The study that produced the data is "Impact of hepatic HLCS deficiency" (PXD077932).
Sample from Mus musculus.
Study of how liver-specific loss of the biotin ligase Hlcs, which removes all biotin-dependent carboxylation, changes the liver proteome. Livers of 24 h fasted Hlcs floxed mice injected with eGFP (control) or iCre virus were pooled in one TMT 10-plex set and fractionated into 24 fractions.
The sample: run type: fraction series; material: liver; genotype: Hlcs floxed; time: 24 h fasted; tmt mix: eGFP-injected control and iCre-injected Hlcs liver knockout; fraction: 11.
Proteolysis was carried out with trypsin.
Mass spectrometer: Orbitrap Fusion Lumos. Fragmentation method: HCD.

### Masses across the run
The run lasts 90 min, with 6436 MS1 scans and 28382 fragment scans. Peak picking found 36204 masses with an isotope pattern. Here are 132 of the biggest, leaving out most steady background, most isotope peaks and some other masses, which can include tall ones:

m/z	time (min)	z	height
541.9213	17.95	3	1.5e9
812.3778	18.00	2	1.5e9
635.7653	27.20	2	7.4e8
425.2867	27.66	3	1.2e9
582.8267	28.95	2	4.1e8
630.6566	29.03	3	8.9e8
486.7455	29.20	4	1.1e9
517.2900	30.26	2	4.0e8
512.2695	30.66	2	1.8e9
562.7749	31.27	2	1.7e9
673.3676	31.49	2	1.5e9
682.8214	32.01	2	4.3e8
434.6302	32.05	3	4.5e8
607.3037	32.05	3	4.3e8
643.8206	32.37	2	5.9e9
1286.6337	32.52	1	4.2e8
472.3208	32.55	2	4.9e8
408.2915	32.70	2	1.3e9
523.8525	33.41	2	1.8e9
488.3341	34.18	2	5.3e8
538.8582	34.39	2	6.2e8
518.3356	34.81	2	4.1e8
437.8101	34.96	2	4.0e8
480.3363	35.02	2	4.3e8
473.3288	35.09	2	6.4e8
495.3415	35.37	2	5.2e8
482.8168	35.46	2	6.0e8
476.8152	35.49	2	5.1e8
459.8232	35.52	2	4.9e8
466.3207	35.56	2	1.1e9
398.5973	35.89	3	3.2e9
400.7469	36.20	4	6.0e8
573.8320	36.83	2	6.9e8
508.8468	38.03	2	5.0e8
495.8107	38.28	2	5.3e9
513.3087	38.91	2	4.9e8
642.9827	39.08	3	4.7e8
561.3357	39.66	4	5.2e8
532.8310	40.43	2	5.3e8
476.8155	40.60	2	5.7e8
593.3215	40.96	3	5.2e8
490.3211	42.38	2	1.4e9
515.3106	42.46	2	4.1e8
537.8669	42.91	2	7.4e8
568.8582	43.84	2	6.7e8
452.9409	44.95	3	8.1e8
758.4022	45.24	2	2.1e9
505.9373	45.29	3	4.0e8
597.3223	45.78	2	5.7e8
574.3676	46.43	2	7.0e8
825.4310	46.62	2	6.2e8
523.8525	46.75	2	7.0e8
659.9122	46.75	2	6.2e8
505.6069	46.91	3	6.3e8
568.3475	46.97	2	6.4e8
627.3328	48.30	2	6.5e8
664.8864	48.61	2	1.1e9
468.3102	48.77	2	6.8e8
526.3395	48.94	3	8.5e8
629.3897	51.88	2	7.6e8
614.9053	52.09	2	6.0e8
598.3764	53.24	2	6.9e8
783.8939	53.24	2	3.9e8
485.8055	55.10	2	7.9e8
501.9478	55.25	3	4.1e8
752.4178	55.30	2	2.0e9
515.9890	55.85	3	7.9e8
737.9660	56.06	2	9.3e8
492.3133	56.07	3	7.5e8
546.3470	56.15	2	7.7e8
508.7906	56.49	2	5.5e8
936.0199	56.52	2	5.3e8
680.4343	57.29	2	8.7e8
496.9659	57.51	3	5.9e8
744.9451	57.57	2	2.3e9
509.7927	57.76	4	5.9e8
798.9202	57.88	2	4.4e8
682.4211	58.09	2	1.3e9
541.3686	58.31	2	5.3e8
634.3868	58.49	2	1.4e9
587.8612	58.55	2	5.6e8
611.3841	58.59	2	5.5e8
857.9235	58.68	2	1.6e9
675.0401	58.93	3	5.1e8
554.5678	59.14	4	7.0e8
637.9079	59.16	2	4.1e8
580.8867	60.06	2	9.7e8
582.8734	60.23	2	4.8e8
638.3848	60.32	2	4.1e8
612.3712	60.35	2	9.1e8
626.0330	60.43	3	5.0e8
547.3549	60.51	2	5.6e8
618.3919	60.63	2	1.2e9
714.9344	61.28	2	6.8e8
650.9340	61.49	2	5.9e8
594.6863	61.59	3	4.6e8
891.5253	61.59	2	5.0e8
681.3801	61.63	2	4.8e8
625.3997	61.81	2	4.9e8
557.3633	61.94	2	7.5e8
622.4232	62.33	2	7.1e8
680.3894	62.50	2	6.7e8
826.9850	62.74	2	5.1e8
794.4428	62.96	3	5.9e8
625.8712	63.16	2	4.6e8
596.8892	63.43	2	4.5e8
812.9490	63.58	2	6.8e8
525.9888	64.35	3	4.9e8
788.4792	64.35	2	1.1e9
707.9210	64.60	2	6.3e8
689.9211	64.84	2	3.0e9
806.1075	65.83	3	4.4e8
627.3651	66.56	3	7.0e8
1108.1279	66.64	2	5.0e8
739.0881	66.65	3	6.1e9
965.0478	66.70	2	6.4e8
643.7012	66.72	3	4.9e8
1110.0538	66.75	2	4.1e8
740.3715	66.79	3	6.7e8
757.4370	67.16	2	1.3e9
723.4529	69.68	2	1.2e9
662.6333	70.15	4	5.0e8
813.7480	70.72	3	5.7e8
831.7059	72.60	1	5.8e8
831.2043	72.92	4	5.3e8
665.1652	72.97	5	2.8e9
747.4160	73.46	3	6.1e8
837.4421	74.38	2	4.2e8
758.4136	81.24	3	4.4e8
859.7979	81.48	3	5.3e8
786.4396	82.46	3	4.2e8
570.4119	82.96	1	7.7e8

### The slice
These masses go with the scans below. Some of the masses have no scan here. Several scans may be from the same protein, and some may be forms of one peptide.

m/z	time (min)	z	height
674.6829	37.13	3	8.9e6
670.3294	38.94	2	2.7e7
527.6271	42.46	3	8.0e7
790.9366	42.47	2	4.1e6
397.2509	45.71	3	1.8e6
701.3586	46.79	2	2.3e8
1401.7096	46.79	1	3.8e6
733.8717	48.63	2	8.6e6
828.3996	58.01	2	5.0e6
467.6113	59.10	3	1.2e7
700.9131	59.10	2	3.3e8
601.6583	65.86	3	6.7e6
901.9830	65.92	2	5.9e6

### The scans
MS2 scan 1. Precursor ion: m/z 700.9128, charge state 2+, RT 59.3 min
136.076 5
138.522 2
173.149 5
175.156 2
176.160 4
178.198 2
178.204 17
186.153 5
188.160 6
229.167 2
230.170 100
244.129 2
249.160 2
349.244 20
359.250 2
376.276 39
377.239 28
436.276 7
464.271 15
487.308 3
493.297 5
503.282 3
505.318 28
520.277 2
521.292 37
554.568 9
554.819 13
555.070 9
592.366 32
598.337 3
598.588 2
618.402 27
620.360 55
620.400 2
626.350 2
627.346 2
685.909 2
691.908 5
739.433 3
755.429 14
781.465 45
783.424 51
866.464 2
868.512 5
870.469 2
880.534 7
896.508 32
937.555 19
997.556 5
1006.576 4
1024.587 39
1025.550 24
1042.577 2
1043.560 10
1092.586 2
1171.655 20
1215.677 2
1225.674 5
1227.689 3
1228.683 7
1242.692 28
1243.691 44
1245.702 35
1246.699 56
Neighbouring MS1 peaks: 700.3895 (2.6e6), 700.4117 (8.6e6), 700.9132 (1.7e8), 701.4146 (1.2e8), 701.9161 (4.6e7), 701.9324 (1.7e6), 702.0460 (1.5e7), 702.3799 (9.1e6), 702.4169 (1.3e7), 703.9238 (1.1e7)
Labelled peaks: y1 at 376.276, y2 at 505.318, y3 at 618.402, y4 at 781.465, y5 at 880.534, y6 at 937.555, y7 at 1024.587, b1 at 377.239, b2 at 464.271, b3 at 521.292, b4 at 620.360, b5 at 783.424, b6 at 896.508, b7 at 1025.550, y1-NH3 at 359.250, y2-H2O at 487.308, y7-H2O at 1006.576, b3-H2O at 503.282, a1 at 349.244, a2 at 436.276, a3 at 493.297, a4 at 592.366, a5 at 755.429, a6 at 868.512, a7 at 997.556, parent-H2O^2 at 691.908, internal SGV at 244.129, imm(Y) at 136.076, whole tag at 230.170
Assignment: [TMT6plex]-FSGVYLEK[TMT6plex]
Estimated confidence: 99%
From: Indolethylamine N-methyltransferase (Inmt, P40936)

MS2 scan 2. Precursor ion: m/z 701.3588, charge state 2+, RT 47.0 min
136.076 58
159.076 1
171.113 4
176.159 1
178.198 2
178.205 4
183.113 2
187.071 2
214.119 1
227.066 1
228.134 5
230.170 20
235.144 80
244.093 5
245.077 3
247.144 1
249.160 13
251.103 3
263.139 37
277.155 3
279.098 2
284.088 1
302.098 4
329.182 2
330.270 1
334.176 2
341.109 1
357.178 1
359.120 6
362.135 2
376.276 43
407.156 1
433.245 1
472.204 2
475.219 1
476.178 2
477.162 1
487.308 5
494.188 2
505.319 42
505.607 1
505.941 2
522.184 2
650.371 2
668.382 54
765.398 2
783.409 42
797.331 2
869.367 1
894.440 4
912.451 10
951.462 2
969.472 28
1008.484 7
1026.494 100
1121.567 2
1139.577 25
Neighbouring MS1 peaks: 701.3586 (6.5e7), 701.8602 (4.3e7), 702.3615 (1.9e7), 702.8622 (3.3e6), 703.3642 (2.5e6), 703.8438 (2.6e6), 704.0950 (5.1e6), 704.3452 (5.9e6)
Labelled peaks: y1 at 376.276, y2 at 505.319, y3 at 668.382, y4 at 783.409, y5 at 912.451, y6 at 969.472, y7 at 1026.494, y8 at 1139.577, b2 at 263.139, b4 at 433.245, y2-H2O at 487.308, y3-H2O at 650.371, y4-H2O at 765.398, y5-H2O at 894.440, y6-H2O at 951.462, y7-H2O at 1008.484, y8-H2O at 1121.567, a2 at 235.144, internal GE-CO at 159.076, internal IG at 171.113, internal GE at 187.071, internal ED-H2O at 227.066, internal IGG at 228.134, internal GGE at 244.093, internal ED at 245.077, internal YI-CO at 249.160, internal DY-CO at 251.103, internal YI at 277.155, internal DY at 279.098, internal GED-H2O at 284.088, internal GED at 302.098, internal YIG at 334.176, internal IGGE at 357.178, internal GGED at 359.120, imm(Y) at 136.076, whole tag at 230.170
Assignment: VYIGGEDYEK[TMT6plex]
Estimated confidence: 99%
From: Indolethylamine N-methyltransferase (Inmt, P40936)

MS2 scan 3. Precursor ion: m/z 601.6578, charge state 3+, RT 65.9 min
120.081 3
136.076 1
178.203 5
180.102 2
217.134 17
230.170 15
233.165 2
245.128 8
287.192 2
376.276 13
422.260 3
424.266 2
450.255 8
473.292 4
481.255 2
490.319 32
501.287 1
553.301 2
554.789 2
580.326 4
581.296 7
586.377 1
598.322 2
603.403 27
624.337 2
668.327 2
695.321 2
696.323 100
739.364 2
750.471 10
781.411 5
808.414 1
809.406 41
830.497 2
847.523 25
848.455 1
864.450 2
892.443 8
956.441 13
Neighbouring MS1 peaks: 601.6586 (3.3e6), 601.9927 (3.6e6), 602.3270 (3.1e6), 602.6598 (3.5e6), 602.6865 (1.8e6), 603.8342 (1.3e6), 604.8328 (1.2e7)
Labelled peaks: y1 at 376.276, y2 at 490.319, y3 at 603.403, y4 at 750.471, y5 at 847.523, y5^2 at 424.266, b1 at 287.192, b2 at 450.255, b3 at 581.296, b4 at 696.323, b5 at 809.406, b6 at 956.441, y2-NH3 at 473.292, y3-NH3 at 586.377, y5-NH3 at 830.497, b6-CH4SO at 892.443, a2 at 422.260, a3 at 553.301, a4 at 668.327, a5 at 781.411, parent-CH4SO^3 at 580.326, internal PF-CO at 217.134, internal PF at 245.128, imm(F) at 120.081, imm(Y) at 136.076, whole tag at 230.170
Assignment: [TMT6plex]-GYMDLM[Oxidation]PFINK[TMT6plex]
Estimated confidence: 99%
From: Thioredoxin-like protein 1 (Txnl1, Q8CDN6)

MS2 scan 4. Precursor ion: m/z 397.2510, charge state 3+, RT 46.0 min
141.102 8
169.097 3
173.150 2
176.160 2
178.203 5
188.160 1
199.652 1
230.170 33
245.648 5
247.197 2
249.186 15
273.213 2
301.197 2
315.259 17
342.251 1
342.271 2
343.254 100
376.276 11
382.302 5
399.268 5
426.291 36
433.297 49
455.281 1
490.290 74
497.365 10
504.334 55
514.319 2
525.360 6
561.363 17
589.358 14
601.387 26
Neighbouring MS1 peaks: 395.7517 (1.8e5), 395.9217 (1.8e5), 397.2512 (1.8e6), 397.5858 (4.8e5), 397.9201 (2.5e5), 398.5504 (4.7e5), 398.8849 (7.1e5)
Labelled peaks: y1 at 376.276, y2 at 433.297, y3 at 504.334, y4 at 601.387, y4^2 at 301.197, b1 at 343.254, b2 at 490.290, b3 at 589.358, b2-CH4SO at 426.291, b3-CH4SO at 525.360, a1 at 315.259, a3 at 561.363, internal PA-CO at 141.102, internal PA at 169.097, whole tag at 230.170
Assignment: [TMT6plex]-LM[Oxidation]VPAGK[TMT6plex]
Estimated confidence: 99%
From: Dehydrogenase/reductase SDR family member 1 (Dhrs1, Q99L04)

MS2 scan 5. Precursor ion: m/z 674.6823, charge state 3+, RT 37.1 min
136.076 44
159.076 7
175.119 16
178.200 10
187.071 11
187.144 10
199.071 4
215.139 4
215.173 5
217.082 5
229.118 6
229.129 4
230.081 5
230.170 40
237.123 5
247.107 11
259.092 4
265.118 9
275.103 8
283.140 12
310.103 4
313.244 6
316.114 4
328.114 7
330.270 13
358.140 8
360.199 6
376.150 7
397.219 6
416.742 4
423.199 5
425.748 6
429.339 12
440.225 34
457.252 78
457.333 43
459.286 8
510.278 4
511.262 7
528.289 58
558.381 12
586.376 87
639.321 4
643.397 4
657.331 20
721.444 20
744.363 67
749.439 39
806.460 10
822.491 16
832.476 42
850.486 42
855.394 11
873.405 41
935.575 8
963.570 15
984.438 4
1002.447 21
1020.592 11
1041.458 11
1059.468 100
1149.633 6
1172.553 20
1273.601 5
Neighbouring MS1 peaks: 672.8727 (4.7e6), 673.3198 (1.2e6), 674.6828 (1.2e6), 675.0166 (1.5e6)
Labelled peaks: y1 at 175.119, y3 at 360.199, y4 at 457.252, y4^2 at 229.129, y5 at 528.289, y6 at 657.331, y7 at 744.363, y8 at 873.405, y9 at 1002.447, y10 at 1059.468, y11 at 1172.553, y12 at 1273.601, b2 at 457.333, b3 at 586.376, b4 at 749.439, b5 at 850.486, b5^2 at 425.748, b6 at 963.570, b7 at 1020.592, b8 at 1149.633, y4-NH3 at 440.225, y5-NH3 at 511.262, y6-H2O at 639.321, y8-H2O at 855.394, y9-H2O at 984.438, y10-H2O at 1041.458, b5-H2O at 832.476, b5-H2O^2 at 416.742, a1 at 330.270, a2 at 429.339, a3 at 558.381, a4 at 721.444, a5 at 822.491, a6 at 935.575, internal GE-CO at 159.076, internal GE at 187.071, internal TL-CO at 187.144, internal ES-H2O at 199.071, internal TL at 215.139, internal ES at 217.082, internal VE at 229.118, internal YT-CO at 237.123, internal YT-H2O at 247.107, internal EE at 259.092, internal YT at 265.118, internal PGQ at 283.140, internal GEE at 316.114, imm(Y) at 136.076, whole tag at 230.170
Assignment: K[TMT6plex]VEYTLGEESEAPGQR
Estimated confidence: 99%
From: Eukaryotic translation initiation factor 4 gamma 1 (Eif4g1, Q6NZJ6)

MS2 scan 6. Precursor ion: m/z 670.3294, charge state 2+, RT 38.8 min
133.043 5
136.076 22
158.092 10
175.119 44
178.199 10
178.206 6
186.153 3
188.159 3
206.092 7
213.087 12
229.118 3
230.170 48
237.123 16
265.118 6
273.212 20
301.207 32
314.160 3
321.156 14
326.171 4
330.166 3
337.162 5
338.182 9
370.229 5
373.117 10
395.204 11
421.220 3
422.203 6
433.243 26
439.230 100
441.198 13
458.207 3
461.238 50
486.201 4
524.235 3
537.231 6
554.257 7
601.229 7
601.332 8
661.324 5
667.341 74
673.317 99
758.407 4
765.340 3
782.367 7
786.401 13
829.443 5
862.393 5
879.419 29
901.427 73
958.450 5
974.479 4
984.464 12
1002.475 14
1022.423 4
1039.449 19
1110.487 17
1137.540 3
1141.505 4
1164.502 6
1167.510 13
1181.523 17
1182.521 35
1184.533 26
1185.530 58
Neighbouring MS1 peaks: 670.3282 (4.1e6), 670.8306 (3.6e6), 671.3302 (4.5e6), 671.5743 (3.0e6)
Labelled peaks: y1 at 175.119, y2 at 338.182, y3 at 439.230, y4 at 554.257, y5 at 667.341, y6 at 782.367, y7 at 879.419, y8 at 1039.449, b1 at 301.207, b2 at 461.238, b4 at 673.317, b5 at 786.401, b6 at 901.427, b7 at 1002.475, y1-NH3 at 158.092, y2-NH3 at 321.156, y3-H2O at 421.220, y3-NH3 at 422.203, y4-NH3 at 537.231, y6-NH3 at 765.340, y7-NH3 at 862.393, y8-NH3 at 1022.423, b7-H2O at 984.464, a1 at 273.212, a2 at 433.243, a5 at 758.407, a7 at 974.479, parent-H2O^2 at 661.324, internal PD at 213.087, internal DI at 229.118, internal TY-CO at 237.123, internal TY at 265.118, internal PDI at 326.171, internal IDT at 330.166, internal C[Carbamidomethyl]PD at 373.117, internal PDID at 441.198, internal C[Carbamidomethyl]PDI at 486.201, imm(C(cam)) at 133.043, imm(Y) at 136.076, whole tag at 230.170
Assignment: [TMT6plex]-AC[Carbamidomethyl]PDIDTYR
Estimated confidence: 99%
From: Indolethylamine N-methyltransferase (Inmt, P40936)

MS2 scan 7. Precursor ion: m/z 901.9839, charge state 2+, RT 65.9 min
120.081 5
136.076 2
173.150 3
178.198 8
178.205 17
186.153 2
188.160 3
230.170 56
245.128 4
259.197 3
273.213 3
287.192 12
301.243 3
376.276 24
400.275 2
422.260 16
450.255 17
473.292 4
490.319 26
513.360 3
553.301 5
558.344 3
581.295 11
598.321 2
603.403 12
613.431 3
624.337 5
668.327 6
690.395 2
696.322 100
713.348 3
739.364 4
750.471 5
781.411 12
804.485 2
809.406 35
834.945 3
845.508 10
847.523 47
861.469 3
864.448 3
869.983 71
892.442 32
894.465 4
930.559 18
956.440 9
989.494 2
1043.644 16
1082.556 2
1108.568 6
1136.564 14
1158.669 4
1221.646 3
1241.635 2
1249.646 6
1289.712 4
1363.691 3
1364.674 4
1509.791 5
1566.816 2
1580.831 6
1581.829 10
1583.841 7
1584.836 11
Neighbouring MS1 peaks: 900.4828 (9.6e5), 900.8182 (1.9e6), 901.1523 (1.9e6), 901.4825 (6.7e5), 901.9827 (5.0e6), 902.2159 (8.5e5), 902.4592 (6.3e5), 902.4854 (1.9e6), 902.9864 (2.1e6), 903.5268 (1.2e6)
Same neutral mass as scan 3, at another charge and at about the same time. The peaks in common include scan 3's b4, b5, b6, y1, y2, y3, y4 and y5.
Labelled peaks: y1 at 376.276, y2 at 490.319, y3 at 603.403, y4 at 750.471, y5 at 847.523, b1 at 287.192, b2 at 450.255, b3 at 581.295, b4 at 696.322, b5 at 809.406, b6 at 956.440, y2-NH3 at 473.292, y6-CH4SO at 930.559, y7-CH4SO at 1043.644, y8-CH4SO at 1158.669, y9-CH4SO at 1289.712, b6-CH4SO at 892.442, b7-CH4SO at 989.494, b8-CH4SO at 1136.564, b9-CH4SO at 1249.646, b10-CH4SO at 1363.691, a1 at 259.197, a2 at 422.260, a3 at 553.301, a4 at 668.327, a5 at 781.411, parent-CH4SO^2 at 869.983, internal PF at 245.128, imm(F) at 120.081, imm(Y) at 136.076, whole tag at 230.170
Assignment: [TMT6plex]-GYMDLM[Oxidation]PFINK[TMT6plex]
Estimated confidence: 99%
From: Thioredoxin-like protein 1 (Txnl1, Q8CDN6)

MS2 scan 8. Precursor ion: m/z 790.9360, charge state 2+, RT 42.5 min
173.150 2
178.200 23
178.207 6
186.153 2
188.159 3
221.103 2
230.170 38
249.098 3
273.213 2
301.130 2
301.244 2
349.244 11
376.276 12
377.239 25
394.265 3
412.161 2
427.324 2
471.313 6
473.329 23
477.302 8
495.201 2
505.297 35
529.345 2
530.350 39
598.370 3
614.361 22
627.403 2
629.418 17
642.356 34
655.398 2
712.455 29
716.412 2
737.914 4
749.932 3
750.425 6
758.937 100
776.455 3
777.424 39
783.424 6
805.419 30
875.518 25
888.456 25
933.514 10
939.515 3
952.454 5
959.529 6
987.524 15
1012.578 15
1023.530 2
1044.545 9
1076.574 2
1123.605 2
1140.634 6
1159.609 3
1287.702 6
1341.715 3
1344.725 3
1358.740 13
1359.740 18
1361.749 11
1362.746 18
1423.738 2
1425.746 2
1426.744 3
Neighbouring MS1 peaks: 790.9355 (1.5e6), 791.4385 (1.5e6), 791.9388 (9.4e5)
Labelled peaks: y1 at 376.276, y2 at 473.329, y3 at 530.350, y4 at 629.418, y5 at 776.455, y6 at 939.515, y7 at 1076.574, b1 at 377.239, b2 at 505.297, b3 at 642.356, b4 at 805.419, b5 at 952.454, y5-CH4SO at 712.455, y6-CH4SO at 875.518, y7-CH4SO at 1012.578, y8-CH4SO at 1140.634, b5-CH4SO at 888.456, b6-CH4SO at 987.524, b7-CH4SO at 1044.545, a1 at 349.244, a2 at 477.302, a3 at 614.361, a4 at 777.424, parent-CH4SO^2 at 758.937, whole tag at 230.170
Assignment: [TMT6plex]-FQHYM[Oxidation]VGPK[TMT6plex]
Estimated confidence: 99%
From: Indolethylamine N-methyltransferase (Inmt, P40936)

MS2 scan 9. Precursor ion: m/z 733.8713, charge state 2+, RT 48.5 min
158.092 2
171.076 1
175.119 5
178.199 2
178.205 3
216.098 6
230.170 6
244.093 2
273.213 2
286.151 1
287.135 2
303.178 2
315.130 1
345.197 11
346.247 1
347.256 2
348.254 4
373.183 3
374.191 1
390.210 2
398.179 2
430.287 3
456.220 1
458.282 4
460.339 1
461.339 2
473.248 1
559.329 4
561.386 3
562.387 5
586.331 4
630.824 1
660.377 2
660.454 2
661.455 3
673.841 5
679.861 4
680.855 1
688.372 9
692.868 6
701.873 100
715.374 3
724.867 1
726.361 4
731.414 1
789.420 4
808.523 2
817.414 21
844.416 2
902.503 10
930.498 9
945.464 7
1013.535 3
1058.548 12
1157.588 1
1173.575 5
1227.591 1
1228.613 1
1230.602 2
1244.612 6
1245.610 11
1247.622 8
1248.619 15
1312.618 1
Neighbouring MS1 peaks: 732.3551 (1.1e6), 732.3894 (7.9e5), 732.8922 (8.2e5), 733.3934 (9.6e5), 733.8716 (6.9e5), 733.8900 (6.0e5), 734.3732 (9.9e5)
Labelled peaks: y1 at 175.119, y3 at 303.178, y4 at 390.210, b1 at 345.197, b2 at 458.282, b3 at 559.329, b4 at 688.372, b5 at 817.414, b6 at 930.498, y1-NH3 at 158.092, y3-NH3 at 286.151, y4-NH3 at 373.183, y5-CH4SO at 473.248, y6-CH4SO at 586.331, y7-CH4SO at 715.374, y8-CH4SO at 844.416, y9-CH4SO at 945.464, y10-CH4SO at 1058.548, b7-CH4SO at 1013.535, b9-CH4SO at 1157.588, a2 at 430.287, a4 at 660.377, a5 at 789.420, a6 at 902.503, parent-CH4SO^2 at 701.873, parent-H2O^2 at 724.867, internal SGA at 216.098, whole tag at 230.170
Assignment: [TMT6plex]-DITEEIM[Oxidation]SGAR
Estimated confidence: 99%
From: Eukaryotic translation initiation factor 4 gamma 1 (Eif4g1, Q6NZJ6)

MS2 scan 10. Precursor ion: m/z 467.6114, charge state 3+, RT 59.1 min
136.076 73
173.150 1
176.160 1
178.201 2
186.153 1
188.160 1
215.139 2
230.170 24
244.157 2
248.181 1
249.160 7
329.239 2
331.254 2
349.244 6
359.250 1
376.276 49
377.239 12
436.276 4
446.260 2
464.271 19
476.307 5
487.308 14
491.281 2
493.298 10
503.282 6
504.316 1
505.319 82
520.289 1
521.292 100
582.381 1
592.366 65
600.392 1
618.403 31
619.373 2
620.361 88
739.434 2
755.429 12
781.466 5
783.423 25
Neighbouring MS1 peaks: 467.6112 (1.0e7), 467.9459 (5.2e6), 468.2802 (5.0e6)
Same neutral mass as scan 1, in a different charge state and at about the same time. The peaks in common include that scan's b2, b3, b4, b5, y1, y2, y3 and y4.
Labelled peaks: y1 at 376.276, y2 at 505.319, y3 at 618.403, y4 at 781.466, b1 at 377.239, b2 at 464.271, b3 at 521.292, b4 at 620.361, b5 at 783.423, y1-NH3 at 359.250, y2-H2O at 487.308, y2-H2O^2 at 244.157, y3-H2O at 600.392, b2-H2O at 446.260, b3-H2O at 503.282, a1 at 349.244, a2 at 436.276, a3 at 493.298, a4 at 592.366, a5 at 755.429, imm(Y) at 136.076, whole tag at 230.170
Assignment: [TMT6plex]-FSGVYLEK[TMT6plex]
Estimated confidence: 99%
From: Indolethylamine N-methyltransferase (Inmt, P40936)

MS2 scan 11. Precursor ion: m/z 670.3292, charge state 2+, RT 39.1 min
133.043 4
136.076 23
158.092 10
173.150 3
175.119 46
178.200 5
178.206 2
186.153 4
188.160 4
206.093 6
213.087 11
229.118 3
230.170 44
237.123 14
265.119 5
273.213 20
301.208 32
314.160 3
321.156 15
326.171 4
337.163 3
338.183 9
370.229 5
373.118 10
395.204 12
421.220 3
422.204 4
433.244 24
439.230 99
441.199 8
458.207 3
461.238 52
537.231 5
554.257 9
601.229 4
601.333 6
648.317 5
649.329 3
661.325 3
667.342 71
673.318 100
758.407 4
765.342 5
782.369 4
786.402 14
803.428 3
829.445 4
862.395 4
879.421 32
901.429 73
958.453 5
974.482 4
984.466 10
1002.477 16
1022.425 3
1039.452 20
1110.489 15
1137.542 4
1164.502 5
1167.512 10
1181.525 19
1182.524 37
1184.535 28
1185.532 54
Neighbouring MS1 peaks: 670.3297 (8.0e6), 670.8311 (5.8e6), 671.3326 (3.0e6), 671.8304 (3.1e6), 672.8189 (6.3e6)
Same precursor as scan 6 and at about the same time. Recurring here: that scan's y1, y2, y3, y4, y5, y6, y7 and y8.
Labelled peaks: y1 at 175.119, y2 at 338.183, y3 at 439.230, y4 at 554.257, y5 at 667.342, y6 at 782.369, y7 at 879.421, y8 at 1039.452, b1 at 301.208, b2 at 461.238, b4 at 673.318, b5 at 786.402, b6 at 901.429, b7 at 1002.477, y1-NH3 at 158.092, y2-NH3 at 321.156, y3-H2O at 421.220, y3-NH3 at 422.204, y4-NH3 at 537.231, y5-H2O at 649.329, y6-NH3 at 765.342, y7-NH3 at 862.395, y8-NH3 at 1022.425, b7-H2O at 984.466, a1 at 273.213, a2 at 433.244, a5 at 758.407, a7 at 974.482, parent-H2O^2 at 661.325, internal PD at 213.087, internal DI at 229.118, internal TY-CO at 237.123, internal TY at 265.119, internal PDI at 326.171, internal C[Carbamidomethyl]PD at 373.118, internal PDID at 441.199, imm(C(cam)) at 133.043, imm(Y) at 136.076, whole tag at 230.170
Assignment: [TMT6plex]-AC[Carbamidomethyl]PDIDTYR
Estimated confidence: 99%
From: Indolethylamine N-methyltransferase (Inmt, P40936)

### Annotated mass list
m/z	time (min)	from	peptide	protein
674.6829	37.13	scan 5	K[TMT6plex]VEYTLGEESEAPGQR	Eif4g1
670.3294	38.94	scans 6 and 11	[TMT6plex]-AC[Carbamidomethyl]PDIDTYR	Inmt
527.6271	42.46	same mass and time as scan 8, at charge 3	[TMT6plex]-FQHYM[Oxidation]VGPK[TMT6plex]	Inmt
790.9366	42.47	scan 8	[TMT6plex]-FQHYM[Oxidation]VGPK[TMT6plex]	Inmt
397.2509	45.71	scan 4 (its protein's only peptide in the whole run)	[TMT6plex]-LM[Oxidation]VPAGK[TMT6plex]	Dhrs1 (rests on one peptide)
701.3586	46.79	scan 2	VYIGGEDYEK[TMT6plex]	Inmt
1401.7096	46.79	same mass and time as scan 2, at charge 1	VYIGGEDYEK[TMT6plex]	Inmt
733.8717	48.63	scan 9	[TMT6plex]-DITEEIM[Oxidation]SGAR	Eif4g1
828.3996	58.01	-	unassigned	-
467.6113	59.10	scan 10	[TMT6plex]-FSGVYLEK[TMT6plex]	Inmt
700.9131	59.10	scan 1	[TMT6plex]-FSGVYLEK[TMT6plex]	Inmt
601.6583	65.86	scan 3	[TMT6plex]-GYMDLM[Oxidation]PFINK[TMT6plex]	Txnl1
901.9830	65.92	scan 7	[TMT6plex]-GYMDLM[Oxidation]PFINK[TMT6plex]	Txnl1

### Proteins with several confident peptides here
- Scans 1, 2, 6, 8, 10 and 11: 4 peptides of Indolethylamine N-methyltransferase (Inmt, P40936). These scans cover residues 5-14, 170-178, 202-210 and 212-219 of its 264 residues.
- Scans 5 and 9: 2 peptides of Eukaryotic translation initiation factor 4 gamma 1 (Eif4g1, Q6NZJ6). These scans cover residues 198-208 and 1421-1436 of its 1600 residues.